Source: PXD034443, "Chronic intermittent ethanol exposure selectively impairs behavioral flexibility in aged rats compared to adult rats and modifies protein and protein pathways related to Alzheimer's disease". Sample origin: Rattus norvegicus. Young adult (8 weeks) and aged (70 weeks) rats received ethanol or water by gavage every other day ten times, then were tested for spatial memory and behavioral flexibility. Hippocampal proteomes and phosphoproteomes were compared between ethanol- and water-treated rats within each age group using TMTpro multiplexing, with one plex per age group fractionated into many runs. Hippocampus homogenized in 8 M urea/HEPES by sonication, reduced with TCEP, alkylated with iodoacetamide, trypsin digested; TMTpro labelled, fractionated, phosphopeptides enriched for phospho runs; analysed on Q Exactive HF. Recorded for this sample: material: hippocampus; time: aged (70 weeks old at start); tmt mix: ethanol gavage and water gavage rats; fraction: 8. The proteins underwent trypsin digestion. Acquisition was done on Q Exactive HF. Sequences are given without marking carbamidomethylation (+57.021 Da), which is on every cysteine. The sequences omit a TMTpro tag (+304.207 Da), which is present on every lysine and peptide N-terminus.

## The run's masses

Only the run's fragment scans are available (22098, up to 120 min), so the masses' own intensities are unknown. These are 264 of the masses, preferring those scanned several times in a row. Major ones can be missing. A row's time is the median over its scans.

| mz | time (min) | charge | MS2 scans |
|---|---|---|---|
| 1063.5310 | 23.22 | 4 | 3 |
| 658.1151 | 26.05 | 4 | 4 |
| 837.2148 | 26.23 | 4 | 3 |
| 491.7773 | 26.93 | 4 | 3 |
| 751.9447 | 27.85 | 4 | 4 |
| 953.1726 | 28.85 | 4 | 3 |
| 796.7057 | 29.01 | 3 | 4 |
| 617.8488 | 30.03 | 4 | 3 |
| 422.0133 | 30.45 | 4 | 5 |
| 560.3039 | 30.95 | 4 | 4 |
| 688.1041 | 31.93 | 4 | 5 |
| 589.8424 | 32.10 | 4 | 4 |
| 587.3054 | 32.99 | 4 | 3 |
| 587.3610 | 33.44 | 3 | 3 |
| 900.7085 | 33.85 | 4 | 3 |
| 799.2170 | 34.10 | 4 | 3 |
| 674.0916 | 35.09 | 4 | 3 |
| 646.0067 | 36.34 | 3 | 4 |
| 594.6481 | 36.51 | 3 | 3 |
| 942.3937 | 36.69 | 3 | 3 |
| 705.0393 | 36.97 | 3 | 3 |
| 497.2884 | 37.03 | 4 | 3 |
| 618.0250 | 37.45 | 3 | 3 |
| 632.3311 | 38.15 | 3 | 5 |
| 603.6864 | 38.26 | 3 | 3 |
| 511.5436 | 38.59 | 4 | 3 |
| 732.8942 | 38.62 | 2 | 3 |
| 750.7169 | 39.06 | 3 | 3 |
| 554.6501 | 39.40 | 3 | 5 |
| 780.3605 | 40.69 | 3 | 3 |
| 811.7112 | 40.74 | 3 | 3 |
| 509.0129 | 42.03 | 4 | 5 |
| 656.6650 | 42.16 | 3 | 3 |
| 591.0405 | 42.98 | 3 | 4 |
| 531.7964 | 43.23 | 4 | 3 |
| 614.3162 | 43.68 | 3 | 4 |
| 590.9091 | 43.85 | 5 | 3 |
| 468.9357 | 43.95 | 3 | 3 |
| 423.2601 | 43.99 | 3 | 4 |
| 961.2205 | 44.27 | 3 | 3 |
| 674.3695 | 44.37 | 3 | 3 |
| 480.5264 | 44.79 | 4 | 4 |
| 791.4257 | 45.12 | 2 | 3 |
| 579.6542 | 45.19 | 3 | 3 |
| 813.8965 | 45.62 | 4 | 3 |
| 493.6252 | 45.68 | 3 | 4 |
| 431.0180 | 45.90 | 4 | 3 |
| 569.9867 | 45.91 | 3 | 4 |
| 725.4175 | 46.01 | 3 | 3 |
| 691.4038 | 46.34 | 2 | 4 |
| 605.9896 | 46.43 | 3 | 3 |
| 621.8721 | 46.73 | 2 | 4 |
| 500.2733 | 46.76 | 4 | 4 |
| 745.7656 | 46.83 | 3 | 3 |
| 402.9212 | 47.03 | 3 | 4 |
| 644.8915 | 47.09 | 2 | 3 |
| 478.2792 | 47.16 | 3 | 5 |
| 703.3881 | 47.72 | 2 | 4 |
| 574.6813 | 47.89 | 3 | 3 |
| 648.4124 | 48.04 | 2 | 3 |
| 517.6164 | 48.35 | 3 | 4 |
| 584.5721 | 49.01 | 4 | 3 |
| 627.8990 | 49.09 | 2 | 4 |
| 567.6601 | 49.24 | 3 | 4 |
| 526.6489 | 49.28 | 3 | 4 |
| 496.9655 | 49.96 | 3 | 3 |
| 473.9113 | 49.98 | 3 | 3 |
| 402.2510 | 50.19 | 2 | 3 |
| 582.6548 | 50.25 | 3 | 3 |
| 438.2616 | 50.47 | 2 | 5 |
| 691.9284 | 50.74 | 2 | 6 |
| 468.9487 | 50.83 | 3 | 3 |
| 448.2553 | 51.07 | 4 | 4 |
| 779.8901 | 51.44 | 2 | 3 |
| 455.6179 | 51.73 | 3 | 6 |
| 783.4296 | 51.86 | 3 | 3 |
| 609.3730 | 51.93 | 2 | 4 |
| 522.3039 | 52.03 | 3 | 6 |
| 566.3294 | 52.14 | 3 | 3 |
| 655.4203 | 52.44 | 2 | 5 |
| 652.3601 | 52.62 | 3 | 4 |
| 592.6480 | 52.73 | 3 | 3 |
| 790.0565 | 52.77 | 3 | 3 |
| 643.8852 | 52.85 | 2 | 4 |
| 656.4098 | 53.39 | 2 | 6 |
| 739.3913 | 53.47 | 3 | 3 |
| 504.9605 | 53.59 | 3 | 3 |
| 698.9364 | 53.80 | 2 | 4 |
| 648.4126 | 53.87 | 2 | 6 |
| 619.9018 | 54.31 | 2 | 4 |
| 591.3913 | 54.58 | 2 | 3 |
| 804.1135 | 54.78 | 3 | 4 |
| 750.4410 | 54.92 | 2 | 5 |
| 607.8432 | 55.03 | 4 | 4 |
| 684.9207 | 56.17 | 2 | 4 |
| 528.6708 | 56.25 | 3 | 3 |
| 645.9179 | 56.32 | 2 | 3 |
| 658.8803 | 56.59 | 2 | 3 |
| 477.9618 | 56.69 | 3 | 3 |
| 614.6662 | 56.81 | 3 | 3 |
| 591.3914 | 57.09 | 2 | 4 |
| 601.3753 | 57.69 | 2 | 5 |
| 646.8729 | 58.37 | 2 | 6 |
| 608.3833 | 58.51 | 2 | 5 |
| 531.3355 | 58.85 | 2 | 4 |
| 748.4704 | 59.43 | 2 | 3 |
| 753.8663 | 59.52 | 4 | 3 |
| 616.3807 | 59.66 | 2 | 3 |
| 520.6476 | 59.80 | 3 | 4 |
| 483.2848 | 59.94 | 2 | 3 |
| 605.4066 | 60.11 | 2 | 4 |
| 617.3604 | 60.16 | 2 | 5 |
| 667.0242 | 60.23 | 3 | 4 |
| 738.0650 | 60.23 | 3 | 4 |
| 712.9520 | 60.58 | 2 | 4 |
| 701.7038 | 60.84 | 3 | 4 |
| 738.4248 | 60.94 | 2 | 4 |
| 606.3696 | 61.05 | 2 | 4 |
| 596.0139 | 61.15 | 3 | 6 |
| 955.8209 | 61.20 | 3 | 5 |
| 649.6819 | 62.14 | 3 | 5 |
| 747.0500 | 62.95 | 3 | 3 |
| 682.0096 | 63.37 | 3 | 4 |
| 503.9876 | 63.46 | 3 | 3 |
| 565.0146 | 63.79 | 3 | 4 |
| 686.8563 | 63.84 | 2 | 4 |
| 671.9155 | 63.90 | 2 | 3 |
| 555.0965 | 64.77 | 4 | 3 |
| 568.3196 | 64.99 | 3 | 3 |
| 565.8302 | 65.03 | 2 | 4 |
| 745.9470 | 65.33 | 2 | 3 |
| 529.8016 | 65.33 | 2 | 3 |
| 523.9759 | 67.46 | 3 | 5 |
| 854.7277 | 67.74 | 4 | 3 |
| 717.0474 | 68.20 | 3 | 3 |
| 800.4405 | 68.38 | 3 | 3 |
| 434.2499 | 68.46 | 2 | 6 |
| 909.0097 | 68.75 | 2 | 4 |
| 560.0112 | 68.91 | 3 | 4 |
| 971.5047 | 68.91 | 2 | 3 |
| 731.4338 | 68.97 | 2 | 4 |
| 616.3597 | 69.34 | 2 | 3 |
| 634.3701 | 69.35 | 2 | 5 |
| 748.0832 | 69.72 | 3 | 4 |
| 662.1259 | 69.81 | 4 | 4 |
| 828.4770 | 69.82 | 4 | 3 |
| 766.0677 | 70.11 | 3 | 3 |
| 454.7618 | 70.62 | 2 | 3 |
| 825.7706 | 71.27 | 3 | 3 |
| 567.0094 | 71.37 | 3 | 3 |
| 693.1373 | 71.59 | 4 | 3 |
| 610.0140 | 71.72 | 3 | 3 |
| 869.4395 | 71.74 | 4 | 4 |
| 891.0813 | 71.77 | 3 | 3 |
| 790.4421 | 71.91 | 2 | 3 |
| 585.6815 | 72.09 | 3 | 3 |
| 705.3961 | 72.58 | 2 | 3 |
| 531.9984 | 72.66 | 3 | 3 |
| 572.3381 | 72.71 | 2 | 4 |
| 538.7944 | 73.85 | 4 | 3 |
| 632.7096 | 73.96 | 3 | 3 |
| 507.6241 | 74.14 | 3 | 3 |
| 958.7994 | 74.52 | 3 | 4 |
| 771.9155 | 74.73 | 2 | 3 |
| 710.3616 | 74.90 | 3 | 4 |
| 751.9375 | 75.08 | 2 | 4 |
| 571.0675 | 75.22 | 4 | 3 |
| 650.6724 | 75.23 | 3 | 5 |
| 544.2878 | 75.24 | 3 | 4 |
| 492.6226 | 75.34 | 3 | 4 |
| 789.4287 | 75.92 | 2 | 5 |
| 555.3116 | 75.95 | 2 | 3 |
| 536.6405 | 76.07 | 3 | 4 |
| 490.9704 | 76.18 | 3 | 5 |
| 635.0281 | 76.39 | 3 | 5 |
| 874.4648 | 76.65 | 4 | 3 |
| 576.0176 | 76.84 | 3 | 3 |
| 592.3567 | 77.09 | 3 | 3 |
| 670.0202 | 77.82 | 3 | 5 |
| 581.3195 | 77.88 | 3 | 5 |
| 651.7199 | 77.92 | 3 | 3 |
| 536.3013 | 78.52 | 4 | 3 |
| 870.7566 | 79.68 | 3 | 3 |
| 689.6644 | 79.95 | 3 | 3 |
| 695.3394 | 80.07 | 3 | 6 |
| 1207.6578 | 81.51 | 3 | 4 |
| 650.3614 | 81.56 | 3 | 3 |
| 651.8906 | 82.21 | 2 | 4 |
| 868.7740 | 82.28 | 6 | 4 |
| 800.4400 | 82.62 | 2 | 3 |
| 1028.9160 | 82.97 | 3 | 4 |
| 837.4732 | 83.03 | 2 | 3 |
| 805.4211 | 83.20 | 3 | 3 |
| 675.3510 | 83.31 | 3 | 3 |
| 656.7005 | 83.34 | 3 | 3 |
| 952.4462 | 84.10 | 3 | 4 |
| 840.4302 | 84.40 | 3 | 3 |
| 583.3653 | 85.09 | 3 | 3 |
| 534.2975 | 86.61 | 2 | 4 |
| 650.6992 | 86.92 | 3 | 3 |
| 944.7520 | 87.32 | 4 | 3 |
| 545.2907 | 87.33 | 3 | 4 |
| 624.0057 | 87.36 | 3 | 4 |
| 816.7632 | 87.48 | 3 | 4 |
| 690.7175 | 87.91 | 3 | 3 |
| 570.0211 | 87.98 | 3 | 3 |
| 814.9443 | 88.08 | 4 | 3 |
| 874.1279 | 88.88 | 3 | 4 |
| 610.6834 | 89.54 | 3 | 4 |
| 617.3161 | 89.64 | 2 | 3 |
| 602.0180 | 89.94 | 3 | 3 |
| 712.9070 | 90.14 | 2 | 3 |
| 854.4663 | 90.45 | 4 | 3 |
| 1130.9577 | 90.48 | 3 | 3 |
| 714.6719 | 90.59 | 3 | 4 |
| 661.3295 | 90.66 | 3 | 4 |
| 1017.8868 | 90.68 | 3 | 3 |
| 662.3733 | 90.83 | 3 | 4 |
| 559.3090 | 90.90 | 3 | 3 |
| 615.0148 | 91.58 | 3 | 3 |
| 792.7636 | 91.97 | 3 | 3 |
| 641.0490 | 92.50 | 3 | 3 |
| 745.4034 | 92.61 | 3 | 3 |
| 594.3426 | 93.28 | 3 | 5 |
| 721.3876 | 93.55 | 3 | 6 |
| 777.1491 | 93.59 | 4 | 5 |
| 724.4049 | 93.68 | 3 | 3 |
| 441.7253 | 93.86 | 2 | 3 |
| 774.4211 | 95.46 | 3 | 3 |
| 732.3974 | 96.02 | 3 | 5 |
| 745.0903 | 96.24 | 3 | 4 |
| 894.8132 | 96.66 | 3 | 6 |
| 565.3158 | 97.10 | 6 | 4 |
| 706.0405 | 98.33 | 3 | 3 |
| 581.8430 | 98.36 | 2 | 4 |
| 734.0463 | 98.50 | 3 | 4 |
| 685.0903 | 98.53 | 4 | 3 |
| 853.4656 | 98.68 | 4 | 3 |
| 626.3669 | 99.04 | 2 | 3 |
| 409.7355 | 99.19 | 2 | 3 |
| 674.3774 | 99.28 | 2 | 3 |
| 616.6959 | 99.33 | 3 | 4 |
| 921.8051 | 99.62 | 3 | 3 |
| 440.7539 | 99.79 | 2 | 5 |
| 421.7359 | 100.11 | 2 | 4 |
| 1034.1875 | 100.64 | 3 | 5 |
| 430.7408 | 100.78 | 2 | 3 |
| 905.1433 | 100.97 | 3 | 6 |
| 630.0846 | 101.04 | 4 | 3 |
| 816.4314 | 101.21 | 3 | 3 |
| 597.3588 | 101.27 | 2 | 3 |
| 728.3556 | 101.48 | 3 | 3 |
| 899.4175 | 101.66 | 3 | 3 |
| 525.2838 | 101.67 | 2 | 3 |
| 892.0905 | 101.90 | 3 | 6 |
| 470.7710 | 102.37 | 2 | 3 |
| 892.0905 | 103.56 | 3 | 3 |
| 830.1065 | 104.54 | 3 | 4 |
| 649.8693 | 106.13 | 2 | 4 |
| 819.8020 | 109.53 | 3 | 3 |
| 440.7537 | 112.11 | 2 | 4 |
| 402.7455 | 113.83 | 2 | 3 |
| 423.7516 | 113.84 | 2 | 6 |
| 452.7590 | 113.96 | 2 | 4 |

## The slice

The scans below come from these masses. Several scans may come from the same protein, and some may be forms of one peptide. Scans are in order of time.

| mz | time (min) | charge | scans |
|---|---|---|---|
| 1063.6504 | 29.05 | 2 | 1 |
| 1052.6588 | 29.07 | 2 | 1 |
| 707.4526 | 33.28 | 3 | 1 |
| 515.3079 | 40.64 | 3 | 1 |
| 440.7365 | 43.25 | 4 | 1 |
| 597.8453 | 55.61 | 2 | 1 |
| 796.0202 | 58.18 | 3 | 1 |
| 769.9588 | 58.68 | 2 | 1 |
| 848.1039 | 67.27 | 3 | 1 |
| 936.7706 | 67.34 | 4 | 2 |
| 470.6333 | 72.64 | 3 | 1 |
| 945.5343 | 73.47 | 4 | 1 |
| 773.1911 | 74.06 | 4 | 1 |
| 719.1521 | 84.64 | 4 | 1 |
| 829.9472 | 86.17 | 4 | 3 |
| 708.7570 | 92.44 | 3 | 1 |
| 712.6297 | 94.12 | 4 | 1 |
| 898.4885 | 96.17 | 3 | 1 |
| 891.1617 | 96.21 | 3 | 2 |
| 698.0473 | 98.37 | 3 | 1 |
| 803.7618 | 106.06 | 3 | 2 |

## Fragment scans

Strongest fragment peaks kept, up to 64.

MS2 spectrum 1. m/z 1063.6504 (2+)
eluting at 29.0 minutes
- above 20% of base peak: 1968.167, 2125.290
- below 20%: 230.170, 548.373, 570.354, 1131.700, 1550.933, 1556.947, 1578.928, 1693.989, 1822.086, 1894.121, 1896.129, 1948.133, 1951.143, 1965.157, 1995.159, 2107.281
Putative peptide: KEEKEPK plus a sodium ion in place of a proton (+21.982 Da), site not determined
ID confidence: very low
Also possible: none close
Source protein: Microtubule-associated protein 1B (Map1b, P15205), if the peptide is right
Explained peaks:
y2 +PK: 548.373
b5: 1578.928
a5: 1550.933

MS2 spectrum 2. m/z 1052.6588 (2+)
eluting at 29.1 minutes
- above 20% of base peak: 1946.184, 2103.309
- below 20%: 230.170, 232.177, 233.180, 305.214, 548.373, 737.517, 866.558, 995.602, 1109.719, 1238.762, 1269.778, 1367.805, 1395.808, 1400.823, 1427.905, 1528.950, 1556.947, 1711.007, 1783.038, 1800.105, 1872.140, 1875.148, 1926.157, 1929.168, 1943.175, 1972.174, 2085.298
Putative peptide: KEEKEPK
ID confidence: very high
Also possible: none close
Source protein: Microtubule-associated protein 1B (Map1b, P15205)
Explained peaks:
y2 +PK: 548.373
y4 +KE: 1109.719
y5 +E: 1238.762
y6 +E: 1367.805
b1 +K: 737.517
b2 +E: 866.558
b3 +E: 995.602
b4 +K: 1427.905
b5 +E: 1556.947
a5: 1528.950
cleaved tag: 305.214

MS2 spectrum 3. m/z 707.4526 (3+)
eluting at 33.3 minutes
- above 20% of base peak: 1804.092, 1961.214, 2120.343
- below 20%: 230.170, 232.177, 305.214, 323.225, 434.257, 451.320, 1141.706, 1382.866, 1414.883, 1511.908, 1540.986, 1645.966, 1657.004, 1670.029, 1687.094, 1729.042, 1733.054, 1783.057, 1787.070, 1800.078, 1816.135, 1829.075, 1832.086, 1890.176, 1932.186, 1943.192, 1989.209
Putative peptide: EIKKEEK
ID confidence: high
Also possible: none close
Source protein: Microtubule-associated protein 1B (Map1b, P15205)
Explained peaks:
y1 +K: 451.320
y4 +KEE: 1141.706
y6 +IK: 1687.094
b1 +E: 434.257
b5: 1540.986
b6 +E: 1670.029
precursor: 2120.343
cleaved tag: 305.214

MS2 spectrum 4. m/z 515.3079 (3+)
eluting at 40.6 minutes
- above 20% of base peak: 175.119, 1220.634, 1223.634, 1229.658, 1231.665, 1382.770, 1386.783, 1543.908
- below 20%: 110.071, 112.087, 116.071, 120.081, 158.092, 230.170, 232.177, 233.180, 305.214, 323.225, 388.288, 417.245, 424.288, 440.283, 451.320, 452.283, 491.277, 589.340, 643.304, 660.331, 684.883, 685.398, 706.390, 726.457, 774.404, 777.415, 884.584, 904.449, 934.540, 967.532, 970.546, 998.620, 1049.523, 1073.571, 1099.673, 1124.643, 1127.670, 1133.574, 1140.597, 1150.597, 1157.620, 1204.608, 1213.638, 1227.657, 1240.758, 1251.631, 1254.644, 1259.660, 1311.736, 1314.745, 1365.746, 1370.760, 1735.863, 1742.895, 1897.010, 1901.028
Putative peptide: FKNELER
ID confidence: high
Also possible: none close
Source protein: Eukaryotic translation initiation factor 2 subunit 3, X-linked (Eif2s3, P81795) (or a close relative)
Explained peaks:
y1 +R: 175.119
y3 +LE: 417.245
y5 +NE: 660.331
b1 +F: 452.283
b2 +K: 884.584
b3 +N: 998.620
b4 +E: 1127.670
b5 +L: 1240.758
b6(2+) +E: 685.398
y1-NH3: 158.092
y5-NH3: 643.304
a1: 424.288
a4: 1099.673
precursor: 1543.908
immonium R-NH3: 112.087
immonium F: 120.081
cleaved tag: 305.214

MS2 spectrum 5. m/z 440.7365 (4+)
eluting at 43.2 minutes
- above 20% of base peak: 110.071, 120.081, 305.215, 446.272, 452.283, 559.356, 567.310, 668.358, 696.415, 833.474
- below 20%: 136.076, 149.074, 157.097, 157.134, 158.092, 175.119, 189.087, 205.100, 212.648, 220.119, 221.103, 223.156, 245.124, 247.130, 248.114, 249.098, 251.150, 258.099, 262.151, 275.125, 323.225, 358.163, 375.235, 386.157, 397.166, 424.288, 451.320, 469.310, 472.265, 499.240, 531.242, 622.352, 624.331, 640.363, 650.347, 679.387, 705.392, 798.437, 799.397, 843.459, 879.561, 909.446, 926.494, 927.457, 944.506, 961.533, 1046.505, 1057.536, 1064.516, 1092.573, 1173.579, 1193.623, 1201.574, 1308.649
Putative peptide: FDTMQHHLALSR
ID confidence: very high
Also possible: none close
Source protein: Microtubule-associated protein 1B (Map1b, P15205)
Explained peaks:
y1 +R: 175.119
y2 +S: 262.151
y3 +L: 375.235
y4 +A: 446.272
y5 +L: 559.356
y6 +H: 696.415
y7 +H: 833.474
y8 +Q: 961.533
y9 +M: 1092.573
y10 +T: 1193.623
y11 +D: 1308.649
b1 +F: 452.283
b2 +D: 567.310
b3 +T: 668.358
b4 +M: 799.397
b5 +Q: 927.457
b6 +H: 1064.516
b7 +H: 1201.574
y1-NH3: 158.092
y2-NH3: 245.124
y6-NH3: 679.387
y8-NH3: 944.506
y8-H2O(2+): 472.265
b3-H2O: 650.347
b5-H2O: 909.446
b6-H2O: 1046.505
a1: 424.288
a3: 640.363
a7: 1173.579
int HL-CO: 223.156
int HH-CO: 247.130
int HL: 251.150
int HH: 275.125
int MQH: 397.166
immonium H: 110.071
immonium F: 120.081
cleaved tag: 305.215

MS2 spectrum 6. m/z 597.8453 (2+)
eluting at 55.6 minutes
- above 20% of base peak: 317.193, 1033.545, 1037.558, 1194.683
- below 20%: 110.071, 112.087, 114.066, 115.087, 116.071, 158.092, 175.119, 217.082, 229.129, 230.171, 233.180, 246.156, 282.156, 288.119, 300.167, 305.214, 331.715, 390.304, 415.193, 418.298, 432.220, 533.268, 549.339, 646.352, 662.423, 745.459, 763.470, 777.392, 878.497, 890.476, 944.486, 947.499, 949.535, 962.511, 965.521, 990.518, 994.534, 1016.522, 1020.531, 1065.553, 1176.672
Putative peptide: LMITDAAR
ID confidence: very high
Also possible: none close
Source protein: Microtubule-associated protein 1B (Map1b, P15205)
Explained peaks:
y1 +R: 175.119
y2 +A: 246.156
y3 +A: 317.193
y4 +D: 432.220
y5 +T: 533.268
y6 +I: 646.352
y7 +M: 777.392
b1 +L: 418.298
b2 +M: 549.339
b3 +I: 662.423
b4 +T: 763.470
b5 +D: 878.497
b6 +A: 949.535
y1-NH3: 158.092
y2-NH3: 229.129
y3-NH3: 300.167
y4-NH3: 415.193
b4-H2O: 745.459
a1: 390.304
precursor: 1194.683
int TDA: 288.119
immonium R-NH3: 112.087
cleaved tag: 305.214

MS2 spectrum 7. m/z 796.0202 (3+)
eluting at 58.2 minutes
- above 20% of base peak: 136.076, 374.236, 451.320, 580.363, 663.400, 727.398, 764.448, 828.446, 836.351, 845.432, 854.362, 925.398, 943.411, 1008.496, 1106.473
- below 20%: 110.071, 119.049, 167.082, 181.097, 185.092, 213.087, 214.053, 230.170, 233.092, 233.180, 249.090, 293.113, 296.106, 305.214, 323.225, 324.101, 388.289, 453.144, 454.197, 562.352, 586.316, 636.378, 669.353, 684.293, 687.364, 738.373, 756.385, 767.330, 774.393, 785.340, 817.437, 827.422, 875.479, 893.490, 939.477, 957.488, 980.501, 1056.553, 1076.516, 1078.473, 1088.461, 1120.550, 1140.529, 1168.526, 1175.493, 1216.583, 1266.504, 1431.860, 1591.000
Putative peptide: S(ph)PDTSAYCYETM(ox)EK
ID confidence: very high
Also possible: none close
Source protein: Microtubule-associated protein 1B (Map1b, P15205)
Explained peaks:
y1 +K: 451.320
y2 +E: 580.363
y3 +M(ox): 727.398
y4 +T: 828.446
y5 +E: 957.488
y6 +Y: 1120.550
b3 +S(ph)PD: 684.293
b4 +T: 785.340
b6 +SA: 943.411
b7 +Y: 1106.473
b8 +C: 1266.504
y2-H2O: 562.352
y3-CH4SO: 663.400
y4-CH4SO: 764.448
y5-CH4SO: 893.490
y5-H2O: 939.477
y6-CH4SO: 1056.553
y7-CH4SO: 1216.583
b3-H3PO4: 586.316
b4-H3PO4: 687.364
b4-H2O: 767.330
b5-H3PO4: 774.393
b5-H2O: 854.362
b6-H3PO4: 845.432
b6-H2O: 925.398
b7-H3PO4: 1008.496
b7-H2O: 1088.461
b8-H3PO4: 1168.526
a7: 1078.473
int PD-CO: 185.092
int PD: 213.087
int TM(ox): 249.090
int YE: 293.113
int YC-CO: 296.106
int YC: 324.101
int CYE: 453.144
immonium Y: 136.076
cleaved tag: 305.214

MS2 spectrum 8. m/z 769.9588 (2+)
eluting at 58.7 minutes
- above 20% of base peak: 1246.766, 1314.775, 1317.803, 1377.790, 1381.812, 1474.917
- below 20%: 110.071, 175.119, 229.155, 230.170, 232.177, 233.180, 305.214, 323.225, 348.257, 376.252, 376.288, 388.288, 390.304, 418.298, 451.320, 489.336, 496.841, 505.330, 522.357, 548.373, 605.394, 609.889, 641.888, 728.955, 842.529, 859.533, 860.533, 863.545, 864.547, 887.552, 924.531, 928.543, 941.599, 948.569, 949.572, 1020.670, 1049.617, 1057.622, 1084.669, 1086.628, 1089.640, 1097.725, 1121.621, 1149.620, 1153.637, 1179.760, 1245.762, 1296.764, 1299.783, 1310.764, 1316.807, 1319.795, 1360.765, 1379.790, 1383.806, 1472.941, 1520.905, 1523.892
Putative peptide: LSM(ox)KPEPL
ID confidence: low
Also possible: none close
Source protein: Microtubule-associated protein 1B (Map1b, P15205), if the peptide is right
Explained peaks:
y2 +PL: 229.155
y5 +KPE: 887.552
y7 +SM(ox): 1121.621
b1 +L: 418.298
b2 +S: 505.330
b4 +M(ox)K: 1084.669
b6 +PE: 1310.764
y7-CH4SO: 1057.622
b4-CH4SO: 1020.670
b6-CH4SO: 1246.766
a1: 390.304
cleaved tag: 305.214

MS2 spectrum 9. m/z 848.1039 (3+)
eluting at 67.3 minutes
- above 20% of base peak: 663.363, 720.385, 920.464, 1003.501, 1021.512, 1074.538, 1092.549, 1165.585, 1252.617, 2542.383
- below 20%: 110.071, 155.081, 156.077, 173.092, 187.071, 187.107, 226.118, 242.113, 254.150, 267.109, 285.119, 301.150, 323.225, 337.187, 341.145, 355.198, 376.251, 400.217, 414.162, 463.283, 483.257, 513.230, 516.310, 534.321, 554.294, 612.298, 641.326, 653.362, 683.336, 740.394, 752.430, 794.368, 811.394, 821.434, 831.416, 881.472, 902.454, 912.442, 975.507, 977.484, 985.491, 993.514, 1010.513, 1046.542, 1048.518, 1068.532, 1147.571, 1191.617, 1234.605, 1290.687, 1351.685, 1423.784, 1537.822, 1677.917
Putative peptide: ASAEGEATAVVSPGVTQAVVEEH
ID confidence: very high
Also possible: none close
Source protein: Microtubule-associated protein 1B (Map1b, P15205)
Explained peaks:
y1 +H: 156.077
y2 +E: 285.119
y3 +E: 414.162
y4 +V: 513.230
y5 +V: 612.298
y6 +A: 683.336
y7 +Q: 811.394
y8 +T: 912.442
y10 +GV: 1068.532
y11 +P: 1165.585
y12 +S: 1252.617
y13 +V: 1351.685
b1 +A: 376.251
b2 +S: 463.283
b3 +A: 534.321
b4 +E: 663.363
b5 +G: 720.385
b7 +EA: 920.464
b8 +T: 1021.512
b9 +A: 1092.549
b10 +V: 1191.617
b11 +V: 1290.687
y2-H2O: 267.109
y7-NH3: 794.368
y11-H2O: 1147.571
y12-H2O: 1234.605
b3-H2O: 516.310
b6-H2O: 831.416
b7-H2O: 902.454
b8-H2O: 1003.501
b9-H2O: 1074.538
a8: 993.514
int PG: 155.081
int AT: 173.092
int EG: 187.071
int VS: 187.107
int SPG: 242.113
int PGV: 254.150
int TQA: 301.150
int PGVT: 355.198
int VTQA: 400.217
int PGVTQ: 483.257
int PGVTQA: 554.294
immonium H: 110.071

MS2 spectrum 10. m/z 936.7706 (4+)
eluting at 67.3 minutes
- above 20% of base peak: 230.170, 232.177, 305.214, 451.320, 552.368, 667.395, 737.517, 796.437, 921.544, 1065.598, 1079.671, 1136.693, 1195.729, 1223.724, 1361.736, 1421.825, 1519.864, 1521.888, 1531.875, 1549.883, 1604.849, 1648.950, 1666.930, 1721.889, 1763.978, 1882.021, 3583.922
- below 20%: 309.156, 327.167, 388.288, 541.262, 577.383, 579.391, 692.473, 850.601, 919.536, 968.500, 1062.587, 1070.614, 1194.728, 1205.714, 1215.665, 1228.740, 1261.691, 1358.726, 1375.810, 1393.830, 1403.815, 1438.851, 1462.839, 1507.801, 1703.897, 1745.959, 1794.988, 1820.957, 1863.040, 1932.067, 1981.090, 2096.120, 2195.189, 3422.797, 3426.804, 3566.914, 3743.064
Putative peptide: KLGGDGSPTQVDVSQFGSFKEDTK
ID confidence: very high
Also possible: none close
Source protein: Microtubule-associated protein 1B (Map1b, P15205)
Explained peaks:
y1 +K: 451.320
y2 +T: 552.368
y3 +D: 667.395
y4 +E: 796.437
y5 +K: 1228.740
y6 +F: 1375.810
y7 +S: 1462.839
y8 +G: 1519.864
y9 +F: 1666.930
y10 +Q: 1794.988
y11 +S: 1882.021
y12 +V: 1981.090
y13 +D: 2096.120
y14 +V: 2195.189
b1 +K: 737.517
b2 +L: 850.601
b5 +GGD: 1079.671
b6 +G: 1136.693
b7 +S: 1223.724
b9 +PT: 1421.825
b10 +Q: 1549.883
b11 +V: 1648.950
b12 +D: 1763.978
b13 +V: 1863.040
b7-H2O: 1205.714
b9-H2O: 1403.815
b10-H2O: 1531.875
b12-H2O: 1745.959
b14-H2O: 1932.067
a7: 1195.729
a9: 1393.830
a10: 1521.888
int PTQ-H2O: 309.156
int PTQ: 327.167
int PTQVD: 541.262
cleaved tag: 305.214

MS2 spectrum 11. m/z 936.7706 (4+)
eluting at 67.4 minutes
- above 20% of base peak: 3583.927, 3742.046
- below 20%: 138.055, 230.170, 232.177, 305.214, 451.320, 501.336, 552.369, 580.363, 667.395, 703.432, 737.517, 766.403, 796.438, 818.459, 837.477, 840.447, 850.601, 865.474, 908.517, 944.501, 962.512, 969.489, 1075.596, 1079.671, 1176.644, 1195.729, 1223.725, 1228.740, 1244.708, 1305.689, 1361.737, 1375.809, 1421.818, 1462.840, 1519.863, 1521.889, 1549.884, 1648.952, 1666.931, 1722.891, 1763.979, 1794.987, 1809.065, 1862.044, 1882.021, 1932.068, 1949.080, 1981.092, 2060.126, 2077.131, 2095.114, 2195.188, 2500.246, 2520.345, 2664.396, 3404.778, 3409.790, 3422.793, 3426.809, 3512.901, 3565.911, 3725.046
The same precursor as scan 10 and at about the same time. Shared peaks include that scan's y6, y7, y8, y9, y10, y11, y12 and y14.
Putative peptide: KLGGDGSPTQVDVSQFGSFKEDTK
ID confidence: very high
Also possible: none close
Source protein: Microtubule-associated protein 1B (Map1b, P15205)
Explained peaks:
y1 +K: 451.320
y2 +T: 552.369
y3 +D: 667.395
y4 +E: 796.438
y5 +K: 1228.740
y6 +F: 1375.809
y7 +S: 1462.840
y8 +G: 1519.863
y9 +F: 1666.931
y10 +Q: 1794.987
y11 +S: 1882.021
y12 +V: 1981.092
y14 +VD: 2195.188
b1 +K: 737.517
b2 +L: 850.601
b5 +GGD: 1079.671
b7 +GS: 1223.725
b9 +PT: 1421.818
b10 +Q: 1549.884
b11 +V: 1648.952
b12 +D: 1763.979
b14-H2O: 1932.068
b15-H2O: 2060.126
a7: 1195.729
a10: 1521.889
cleaved tag: 305.214

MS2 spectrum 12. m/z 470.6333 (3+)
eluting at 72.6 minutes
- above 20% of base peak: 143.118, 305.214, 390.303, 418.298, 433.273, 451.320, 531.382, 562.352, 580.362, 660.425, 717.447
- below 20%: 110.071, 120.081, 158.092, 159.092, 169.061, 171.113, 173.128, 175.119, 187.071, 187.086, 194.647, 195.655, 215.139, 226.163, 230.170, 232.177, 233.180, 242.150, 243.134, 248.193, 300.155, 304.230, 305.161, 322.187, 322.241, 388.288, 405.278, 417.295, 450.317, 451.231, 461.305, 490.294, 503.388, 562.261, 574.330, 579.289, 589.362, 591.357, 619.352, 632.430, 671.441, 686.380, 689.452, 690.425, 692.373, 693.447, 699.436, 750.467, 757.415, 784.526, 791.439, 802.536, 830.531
Putative peptide: ILEGLEK
ID confidence: high
Also possible: LLEGIEK (very low)
Source protein: Microtubule-associated protein 1B (Map1b, P15205) (or a close relative)
Explained peaks (top candidate):
y1 +K: 451.320
y1(2+): 226.163
y2 +E: 580.362
y3 +L: 693.447
y4 +G: 750.467
b1 +I: 418.298
b2 +L: 531.382
b3 +E: 660.425
b4 +G: 717.447
b5 +L: 830.531
y2-H2O: 562.352
b4-H2O: 699.436
a1: 390.303
a2: 503.388
a3: 632.430
a4: 689.452
a5: 802.536
int GL-CO: 143.118
int EG-H2O: 169.061
int GL: 171.113
int EG: 187.071
int LE-CO: 215.139
int LE: 243.134
int LEG: 300.155
cleaved tag: 305.214

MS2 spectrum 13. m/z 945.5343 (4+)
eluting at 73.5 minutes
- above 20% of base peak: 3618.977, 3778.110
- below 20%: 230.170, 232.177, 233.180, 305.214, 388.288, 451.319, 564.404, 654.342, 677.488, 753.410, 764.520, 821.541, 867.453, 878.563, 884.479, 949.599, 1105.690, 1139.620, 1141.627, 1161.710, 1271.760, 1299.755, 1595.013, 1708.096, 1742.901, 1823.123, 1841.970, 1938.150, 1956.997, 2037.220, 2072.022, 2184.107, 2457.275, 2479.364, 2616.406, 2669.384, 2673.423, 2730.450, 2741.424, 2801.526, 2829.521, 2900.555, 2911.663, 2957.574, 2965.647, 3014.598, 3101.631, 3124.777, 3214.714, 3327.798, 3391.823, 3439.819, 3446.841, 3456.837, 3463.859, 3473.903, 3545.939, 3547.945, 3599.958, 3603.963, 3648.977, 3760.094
Putative peptide: SFDVNKPGCEVDDLKGGVAGGSILK
ID confidence: very high
Also possible: none close
Source protein: Eukaryotic translation initiation factor 2 subunit 3, X-linked (Eif2s3, P81795) (or a close relative)
Explained peaks:
y1 +K: 451.319
y2 +L: 564.404
y3 +I: 677.488
y4 +S: 764.520
y5 +G: 821.541
y6 +G: 878.563
y7 +A: 949.599
y9 +GV: 1105.690
y11 +KG: 1595.013
y12 +L: 1708.096
y13 +D: 1823.123
y14 +D: 1938.150
y15 +V: 2037.220
b3 +SFD: 654.342
b4 +V: 753.410
b5 +N: 867.453
b6 +K: 1299.755
b10: 1742.901
b11 +V: 1841.970
b12 +D: 1956.997
b13 +D: 2072.022
a6: 1271.760
cleaved tag: 305.214

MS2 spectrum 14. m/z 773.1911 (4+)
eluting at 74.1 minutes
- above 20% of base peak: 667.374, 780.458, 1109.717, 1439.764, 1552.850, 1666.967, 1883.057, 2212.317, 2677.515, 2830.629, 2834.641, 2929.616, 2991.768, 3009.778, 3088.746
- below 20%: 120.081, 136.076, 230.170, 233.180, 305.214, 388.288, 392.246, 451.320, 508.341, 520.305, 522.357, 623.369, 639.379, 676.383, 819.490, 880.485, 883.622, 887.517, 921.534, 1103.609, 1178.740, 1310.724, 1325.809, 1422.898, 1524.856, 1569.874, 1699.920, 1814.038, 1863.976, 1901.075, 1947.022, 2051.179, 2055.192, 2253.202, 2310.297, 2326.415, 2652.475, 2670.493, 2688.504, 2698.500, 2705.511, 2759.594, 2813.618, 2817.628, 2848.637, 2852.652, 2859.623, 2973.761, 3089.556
Putative peptide: SAGFIPIKEDFS(ph)PEKK
ID confidence: very high
Also possible: none close
Source protein: Microtubule-associated protein 1B (Map1b, P15205)
Explained peaks:
y1 +K: 451.320
y2 +K: 883.622
y4 +PE: 1109.717
y11: 2310.297
y15: 2698.500
b1 +S: 392.246
b3 +AG: 520.305
b4 +F: 667.374
b5 +I: 780.458
b8 +PIK: 1422.898
b10 +ED: 1666.967
b11 +F: 1814.038
b15(3+): 880.485
y5-H3PO4: 1178.740
y6-H3PO4: 1325.809
y8-H3PO4: 1569.874
y11-H3PO4: 2212.317
b12-H3PO4: 1883.057
a4: 639.379
int PIKED: 887.517
immonium F: 120.081
cleaved tag: 305.214

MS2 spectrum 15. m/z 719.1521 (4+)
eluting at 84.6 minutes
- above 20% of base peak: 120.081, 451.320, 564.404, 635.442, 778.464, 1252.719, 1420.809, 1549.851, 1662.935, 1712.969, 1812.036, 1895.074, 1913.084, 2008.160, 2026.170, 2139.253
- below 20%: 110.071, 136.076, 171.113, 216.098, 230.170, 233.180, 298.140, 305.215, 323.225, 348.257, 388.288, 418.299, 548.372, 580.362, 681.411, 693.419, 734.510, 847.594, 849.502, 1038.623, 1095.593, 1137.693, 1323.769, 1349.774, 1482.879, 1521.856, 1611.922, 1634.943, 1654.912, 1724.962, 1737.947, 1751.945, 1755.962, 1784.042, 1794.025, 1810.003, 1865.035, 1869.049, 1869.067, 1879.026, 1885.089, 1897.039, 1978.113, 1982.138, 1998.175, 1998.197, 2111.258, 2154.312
Putative peptide: WDKVDPAELFSQAPTEK
ID confidence: very high
Also possible: none close
Source protein: DNA topoisomerase (Top3b, D4A9Z2)
Explained peaks:
y1 +K: 451.320
y2 +E: 580.362
y3 +T: 681.411
y4 +P: 778.464
y5 +A: 849.502
b3 +WDK: 1038.623
b4 +V: 1137.693
b5 +D: 1252.719
b6 +P: 1349.774
b7 +A: 1420.809
b8 +E: 1549.851
b9 +L: 1662.935
b10 +F: 1810.003
b11 +S: 1897.039
b11-H2O: 1879.026
a8: 1521.856
a9: 1634.943
a11: 1869.049
int SQ: 216.098
int PAE: 298.140
immonium F: 120.081
cleaved tag: 305.215

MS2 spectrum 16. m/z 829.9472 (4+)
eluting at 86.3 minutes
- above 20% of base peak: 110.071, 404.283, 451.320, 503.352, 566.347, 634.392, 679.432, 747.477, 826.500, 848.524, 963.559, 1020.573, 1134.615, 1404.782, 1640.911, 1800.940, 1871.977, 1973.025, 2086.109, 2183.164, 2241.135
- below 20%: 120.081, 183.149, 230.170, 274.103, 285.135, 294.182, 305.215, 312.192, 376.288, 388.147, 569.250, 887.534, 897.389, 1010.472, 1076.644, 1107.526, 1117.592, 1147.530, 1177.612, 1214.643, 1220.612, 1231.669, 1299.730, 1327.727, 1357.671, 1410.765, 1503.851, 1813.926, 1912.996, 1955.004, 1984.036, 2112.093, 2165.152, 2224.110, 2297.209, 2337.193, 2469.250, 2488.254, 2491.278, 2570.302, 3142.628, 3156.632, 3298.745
Putative peptide: VVMITGDNPLTACHVAQELHFIDK
ID confidence: very high
Also possible: none close
Source protein: Endoplasmic reticulum transmembrane helix translocase (Atp13a1, A6KAB6)
Explained peaks:
y1 +K: 451.320
y2 +D: 566.347
y3 +I: 679.432
y4 +F: 826.500
y5 +H: 963.559
y6 +L: 1076.644
y9 +AQE: 1404.782
y10 +V: 1503.851
y11 +H: 1640.911
y12 +C: 1800.940
y13 +A: 1871.977
y14 +T: 1973.025
y15 +L: 2086.109
y16 +P: 2183.164
y17 +N: 2297.209
y19 +GD: 2469.250
y20 +T: 2570.302
b1 +V: 404.283
b2 +V: 503.352
b3 +M: 634.392
b4 +I: 747.477
b5 +T: 848.524
b7 +GD: 1020.573
b8 +N: 1134.615
b9 +P: 1231.669
b14: 1813.926
b15 +V: 1912.996
b16 +A: 1984.036
b17 +Q: 2112.093
b18 +E: 2241.135
b19(2+) +L: 1177.612
b20 +H: 2491.278
y14-H2O: 1955.004
y16-H2O: 2165.152
b6-H2O: 887.534
b8-NH3: 1117.592
b9-NH3: 1214.643
b10-NH3: 1327.727
b18-NH3: 2224.110
b19-NH3: 2337.193
a1: 376.288
int TGD: 274.103
int HF: 285.135
int PLT-H2O: 294.182
int PLT: 312.192
int TGDN: 388.147
immonium H: 110.071
immonium F: 120.081
cleaved tag: 305.215

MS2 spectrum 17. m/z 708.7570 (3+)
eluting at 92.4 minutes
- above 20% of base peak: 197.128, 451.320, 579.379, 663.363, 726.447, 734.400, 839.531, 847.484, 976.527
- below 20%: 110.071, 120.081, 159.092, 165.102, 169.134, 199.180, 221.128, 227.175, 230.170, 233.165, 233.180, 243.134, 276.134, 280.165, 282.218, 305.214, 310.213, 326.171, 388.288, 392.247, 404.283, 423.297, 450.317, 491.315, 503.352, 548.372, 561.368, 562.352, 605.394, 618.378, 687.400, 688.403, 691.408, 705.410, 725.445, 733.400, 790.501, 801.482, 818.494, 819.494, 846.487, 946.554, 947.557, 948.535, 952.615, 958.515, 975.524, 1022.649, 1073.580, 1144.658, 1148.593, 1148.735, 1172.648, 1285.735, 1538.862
Putative peptide: SVGN(deam)AIEPVILFQK
ID confidence: very high
Also possible: none close
Source protein: Microtubule-associated protein 1B (Map1b, P15205)
Explained peaks:
y1 +K: 451.320
y2 +Q: 579.379
y3 +F: 726.447
y4 +L: 839.531
y5 +I: 952.615
y7 +PV: 1148.735
b1 +S: 392.247
b2 +V: 491.315
b4 +GN(deam): 663.363
b5 +A: 734.400
b6 +I: 847.484
b7 +E: 976.527
b8 +P: 1073.580
b9 +V: 1172.648
b10 +I: 1285.735
y2-H2O: 561.368
y2-NH3: 562.352
b7-H2O: 958.515
a6: 819.494
a7: 948.535
a9: 1144.658
int PV-CO: 169.134
int PV: 197.128
int IL-CO: 199.180
int IL: 227.175
int IE: 243.134
int FQ: 276.134
int PVI: 310.213
int EPV: 326.171
int PVIL: 423.297
immonium F: 120.081
cleaved tag: 305.214

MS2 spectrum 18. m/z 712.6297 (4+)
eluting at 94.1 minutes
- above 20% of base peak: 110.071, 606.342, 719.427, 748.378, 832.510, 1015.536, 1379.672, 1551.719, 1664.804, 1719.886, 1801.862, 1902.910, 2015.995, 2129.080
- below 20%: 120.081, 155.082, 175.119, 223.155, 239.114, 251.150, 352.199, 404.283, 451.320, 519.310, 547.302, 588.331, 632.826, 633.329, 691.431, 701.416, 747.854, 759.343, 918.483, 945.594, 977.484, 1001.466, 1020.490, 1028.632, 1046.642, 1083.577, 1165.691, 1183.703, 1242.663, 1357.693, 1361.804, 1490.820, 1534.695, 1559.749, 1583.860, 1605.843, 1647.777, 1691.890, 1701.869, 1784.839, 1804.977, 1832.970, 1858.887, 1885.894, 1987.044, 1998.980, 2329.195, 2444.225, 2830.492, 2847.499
Putative peptide: VDSILLTHIGDDNLPGINSMLQR, carrying a sodium ion in place of a proton (+21.982 Da) at an undetermined site
ID confidence: high
Also possible: none close
Source protein: Microtubule-associated protein 1B (Map1b, P15205)
Explained peaks:
y1 +R: 175.119
y4 +MLQ: 547.302
y6 +NS: 748.378
y8 +GI: 918.483
y9 +P: 1015.536
y11 +NL: 1242.663
y12 +D: 1357.693
y13(2+) +D(na): 747.854
y14 +G: 1551.719
y15 +I: 1664.804
y16 +H: 1801.862
y17 +T: 1902.910
y18 +L: 2015.995
y19 +L: 2129.080
y21 +SI: 2329.195
y22 +D: 2444.225
b1 +V: 404.283
b2 +D: 519.310
b3 +S: 606.342
b4 +I: 719.427
b5 +L: 832.510
b6 +L: 945.594
b7 +T: 1046.642
b8 +H: 1183.703
b11 +IGD(na): 1490.820
b12 +D: 1605.843
b13 +N: 1719.886
b14 +L: 1832.970
b16 +PG: 1987.044
y14-NH3: 1534.695
y15-NH3: 1647.777
y16-NH3: 1784.839
y17-NH3: 1885.894
y18-NH3: 1998.980
b3-H2O: 588.331
b4-H2O: 701.416
b7-H2O: 1028.632
b8-H2O: 1165.691
b13-H2O: 1701.869
a4: 691.431
a13: 1691.890
a14: 1804.977
precursor: 2847.499
int PG: 155.082
int HI-CO: 223.155
int TH: 239.114
int HI: 251.150
int LTH: 352.199
immonium H: 110.071

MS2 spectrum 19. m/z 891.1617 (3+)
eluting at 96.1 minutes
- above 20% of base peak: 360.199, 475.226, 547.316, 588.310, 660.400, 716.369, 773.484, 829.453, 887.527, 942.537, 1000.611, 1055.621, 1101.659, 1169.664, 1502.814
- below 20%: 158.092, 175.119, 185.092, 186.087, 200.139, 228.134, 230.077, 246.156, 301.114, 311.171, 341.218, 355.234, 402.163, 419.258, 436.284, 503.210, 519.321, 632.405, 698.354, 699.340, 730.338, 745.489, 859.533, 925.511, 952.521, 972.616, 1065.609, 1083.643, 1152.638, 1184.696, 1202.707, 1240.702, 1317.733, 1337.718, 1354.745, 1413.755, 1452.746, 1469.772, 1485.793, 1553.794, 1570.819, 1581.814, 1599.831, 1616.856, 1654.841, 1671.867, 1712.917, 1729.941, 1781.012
Putative peptide: NQILNLTTDNANILLQIDNAR
ID confidence: very high
Also possible: none close
Source protein: Keratin, type I cytoskeletal 10 (KRT10, P13645, Homo sapiens) (or a close relative), a common contaminant
Explained peaks:
y1 +R: 175.119
y2 +A: 246.156
y3 +N: 360.199
y4 +D: 475.226
y5 +I: 588.310
y6 +Q: 716.369
y7 +L: 829.453
y8 +L: 942.537
y9 +I: 1055.621
y10 +N: 1169.664
y11 +A: 1240.702
y12 +N: 1354.745
y13 +D: 1469.772
y14 +T: 1570.819
y15 +T: 1671.867
b1 +N: 419.258
b2 +Q: 547.316
b3 +I: 660.400
b4 +L: 773.484
b5 +N: 887.527
b6 +L: 1000.611
b7 +T: 1101.659
b8 +T: 1202.707
b9 +D: 1317.733
b11 +NA: 1502.814
b12 +N: 1616.856
b13 +I: 1729.941
y1-NH3: 158.092
y6-H2O: 698.354
y6-NH3: 699.340
y8-NH3: 925.511
y10-NH3: 1152.638
y12-NH3: 1337.718
y13-NH3: 1452.746
y14-NH3: 1553.794
y15-NH3: 1654.841
b7-H2O: 1083.643
b8-H2O: 1184.696
b10-H2O: 1413.755
b11-NH3: 1485.793
b12-NH3: 1599.831
b13-NH3: 1712.917
a2: 519.321
a3: 632.405
a4: 745.489
a5: 859.533
a6: 972.616
int NA: 186.087
int LN-CO: 200.139
int LN: 228.134
int DN: 230.077
int DNA: 301.114
int ILN: 341.218
int QIL: 355.234
int TDNA: 402.163

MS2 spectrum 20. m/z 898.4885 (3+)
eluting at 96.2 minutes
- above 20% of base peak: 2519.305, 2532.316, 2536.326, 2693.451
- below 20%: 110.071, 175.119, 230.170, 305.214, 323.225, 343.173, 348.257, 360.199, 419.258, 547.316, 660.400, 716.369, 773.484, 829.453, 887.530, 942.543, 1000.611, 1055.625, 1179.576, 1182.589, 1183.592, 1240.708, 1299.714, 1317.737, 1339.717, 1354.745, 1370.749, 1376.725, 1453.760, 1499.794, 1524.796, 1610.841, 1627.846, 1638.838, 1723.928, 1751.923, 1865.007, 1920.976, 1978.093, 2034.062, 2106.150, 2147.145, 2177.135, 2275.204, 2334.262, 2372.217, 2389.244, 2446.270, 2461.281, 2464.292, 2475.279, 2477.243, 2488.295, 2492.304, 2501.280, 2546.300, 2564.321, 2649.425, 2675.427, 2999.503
Against scan 19, the neutral mass is about 21.98 Da heavier. The peaks in common include scan 19's y1, y3, y6, y7, y8, y9, y11 and y12. Moved by the same mass: scan 19's b9 to 1339.717, b11 to 1524.796, b12 to 1638.838, b13 to 1751.923.
Putative peptide: NQILNLTTDNANILLQIDNAR with a sodium ion in place of a proton (+21.982 Da); the site is not settled
ID confidence: high
Also possible: none close
Source protein: Keratin, type I cytoskeletal 10 (KRT10, P13645, Homo sapiens) (or a close relative), a common contaminant
Explained peaks:
y1 +R: 175.119
y3 +NA: 360.199
y6 +QID: 716.369
y7 +L: 829.453
y8 +L: 942.543
y9 +I: 1055.625
y11 +AN: 1240.708
y12 +N: 1354.745
y17: 1920.976
y18 +L: 2034.062
y19 +I: 2147.145
y20 +Q: 2275.204
b1 +N: 419.258
b2 +Q: 547.316
b3 +I: 660.400
b4 +L: 773.484
b5 +N: 887.530
b6 +L: 1000.611
b9 +TTD(na): 1339.717
b10 +N: 1453.760
b11 +A: 1524.796
b12 +N: 1638.838
b13 +I: 1751.923
b14 +L: 1865.007
b15 +L: 1978.093
b16 +Q: 2106.150
b18 +ID: 2334.262
y3-NH3: 343.173
a12: 1610.841
a13: 1723.928
precursor: 2693.451
cleaved tag: 305.214

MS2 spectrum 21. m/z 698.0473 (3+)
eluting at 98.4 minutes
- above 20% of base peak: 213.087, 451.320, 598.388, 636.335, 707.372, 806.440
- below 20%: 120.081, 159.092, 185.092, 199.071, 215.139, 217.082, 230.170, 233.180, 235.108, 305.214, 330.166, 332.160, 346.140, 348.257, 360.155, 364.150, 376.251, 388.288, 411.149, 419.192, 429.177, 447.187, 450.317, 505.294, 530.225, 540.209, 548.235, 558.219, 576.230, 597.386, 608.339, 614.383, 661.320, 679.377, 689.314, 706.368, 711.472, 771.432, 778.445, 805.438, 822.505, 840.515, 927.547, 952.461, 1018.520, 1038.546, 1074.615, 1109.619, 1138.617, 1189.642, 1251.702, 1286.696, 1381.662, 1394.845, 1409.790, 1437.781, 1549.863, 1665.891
Putative peptide: AEMAVPDFSELFK
ID confidence: very high
Also possible: none close
Source protein: Endoplasmic reticulum transmembrane helix translocase (Atp13a1, A6KAB6)
Explained peaks:
y1 +K: 451.320
y2 +F: 598.388
y3 +L: 711.472
y4 +E: 840.515
y5 +S: 927.547
y6 +F: 1074.615
y7 +D: 1189.642
y8 +P: 1286.696
b1 +A: 376.251
b2 +E: 505.294
b3 +M: 636.335
b4 +A: 707.372
b5 +V: 806.440
b7 +PD: 1018.520
b10 +FSE: 1381.662
y4-H2O: 822.505
a1: 348.257
a3: 608.339
a4: 679.377
a5: 778.445
int PD-CO: 185.092
int SE-H2O: 199.071
int PD: 213.087
int SE: 217.082
int FS: 235.108
int SEL: 330.166
int FSE-H2O: 346.140
int PDF: 360.155
int FSE: 364.150
int PDFS: 447.187
int PDFSE: 576.230
int PDFSEL: 689.314
immonium F: 120.081
cleaved tag: 305.214

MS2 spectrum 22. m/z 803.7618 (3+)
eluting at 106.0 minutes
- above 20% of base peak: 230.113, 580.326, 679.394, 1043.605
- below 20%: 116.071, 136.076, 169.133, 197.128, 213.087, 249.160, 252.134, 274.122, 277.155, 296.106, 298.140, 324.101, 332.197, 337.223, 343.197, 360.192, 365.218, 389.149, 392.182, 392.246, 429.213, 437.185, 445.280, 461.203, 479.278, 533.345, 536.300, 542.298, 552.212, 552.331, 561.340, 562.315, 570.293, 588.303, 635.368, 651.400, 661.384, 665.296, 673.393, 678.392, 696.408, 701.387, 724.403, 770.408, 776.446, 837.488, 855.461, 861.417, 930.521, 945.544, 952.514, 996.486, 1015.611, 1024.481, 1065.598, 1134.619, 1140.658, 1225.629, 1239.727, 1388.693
Putative peptide: SSTVPPGLPVYLDLCYIPN
ID confidence: very high
Also possible: none close
Source protein: Microtubule-associated protein 1B (Map1b, P15205)
Explained peaks:
y2 +PN: 230.113
y3 +I: 343.197
b1 +S: 392.246
b2 +S: 479.278
b3 +T: 580.326
b4 +V: 679.394
b5 +P: 776.446
b7 +PG: 930.521
b8 +L: 1043.605
b9 +P: 1140.658
b10 +V: 1239.727
y2-NH3: 213.087
b3-H2O: 562.315
b4-H2O: 661.384
a3: 552.331
a4: 651.400
a8: 1015.611
int VP-CO: 169.133
int VP: 197.128
int YL-CO: 249.160
int PPG: 252.134
int LC: 274.122
int YL: 277.155
int CY-CO: 296.106
int CY: 324.101
int PVY: 360.192
int PPGL: 365.218
int DLC: 389.149
int YLD: 392.182
int LCY: 437.185
int DLCY: 552.212
int PPGLPV: 561.340
int PVYLD: 588.303
int PVYLDL: 701.387
immonium Y: 136.076

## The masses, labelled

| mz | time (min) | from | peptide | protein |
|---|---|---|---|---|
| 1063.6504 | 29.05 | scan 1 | KEEKEPK + a sodium ion in place of a proton (+21.982 Da) (site open) (only a guess) | Map1b, if the peptide is right |
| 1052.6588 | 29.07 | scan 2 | KEEKEPK | Map1b |
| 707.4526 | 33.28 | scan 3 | EIKKEEK | Map1b |
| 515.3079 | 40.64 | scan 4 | FKNELER | Eif2s3 (or a close relative) |
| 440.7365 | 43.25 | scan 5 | FDTMQHHLALSR | Map1b |
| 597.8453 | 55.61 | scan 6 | LMITDAAR | Map1b |
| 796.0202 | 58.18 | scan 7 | S(ph)PDTSAYCYETM(ox)EK | Map1b |
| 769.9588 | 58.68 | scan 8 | LSM(ox)KPEPL (uncertain) | Map1b, if the peptide is right |
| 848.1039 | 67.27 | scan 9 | ASAEGEATAVVSPGVTQAVVEEH | Map1b |
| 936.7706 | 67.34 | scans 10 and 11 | KLGGDGSPTQVDVSQFGSFKEDTK | Map1b |
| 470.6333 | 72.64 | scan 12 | ILEGLEK | Map1b (or a close relative) |
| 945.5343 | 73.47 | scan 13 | SFDVNKPGCEVDDLKGGVAGGSILK | Eif2s3 (or a close relative) |
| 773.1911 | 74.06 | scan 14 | SAGFIPIKEDFS(ph)PEKK | Map1b |
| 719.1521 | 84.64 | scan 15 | WDKVDPAELFSQAPTEK | Top3b |
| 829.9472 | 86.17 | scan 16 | VVMITGDNPLTACHVAQELHFIDK | Atp13a1 |
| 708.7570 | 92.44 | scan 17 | SVGN(deam)AIEPVILFQK | Map1b |
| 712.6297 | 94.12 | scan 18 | VDSILLTHIGDDNLPGINSMLQR + a sodium ion in place of a proton (+21.982 Da) (site open) | Map1b |
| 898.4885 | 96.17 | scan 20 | NQILNLTTDNANILLQIDNAR and a sodium ion in place of a proton (+21.982 Da), position not fixed by the fragments | KRT10 of Homo sapiens (or a close relative), a contaminant |
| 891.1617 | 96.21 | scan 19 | NQILNLTTDNANILLQIDNAR | KRT10 of Homo sapiens (or a close relative), a contaminant |
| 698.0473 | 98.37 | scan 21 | AEMAVPDFSELFK | Atp13a1 |
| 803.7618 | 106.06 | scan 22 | SSTVPPGLPVYLDLCYIPN | Map1b |

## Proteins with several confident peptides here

- Scans 2, 3, 5, 6, 7, 9, 10, 11, 12, 14, 17, 18 and 22: 12 peptides of Microtubule-associated protein 1B (Map1b, P15205). These scans cover residues 126-133, 304-326, 401-414, 498-504, 685-691, 721-727, 1280-1302, 1454-1469, 1488-1511, 1831-1842, 2027-2040 and 2340-2358 of its 2461 residues. 1 of the peptides could also come from a close relative. Scans 1 and 8 may belong here too.
- Scans 4 and 13: 2 peptides of Eukaryotic translation initiation factor 2 subunit 3, X-linked (Eif2s3, P81795). These scans cover residues 69-75 and 261-285 of its 472 residues. Each could also come from a close relative.
- Scans 16 and 21: 2 peptides of Endoplasmic reticulum transmembrane helix translocase (Atp13a1, A6KAB6). These scans cover residues 221-233 and 737-760 of its 1197 residues.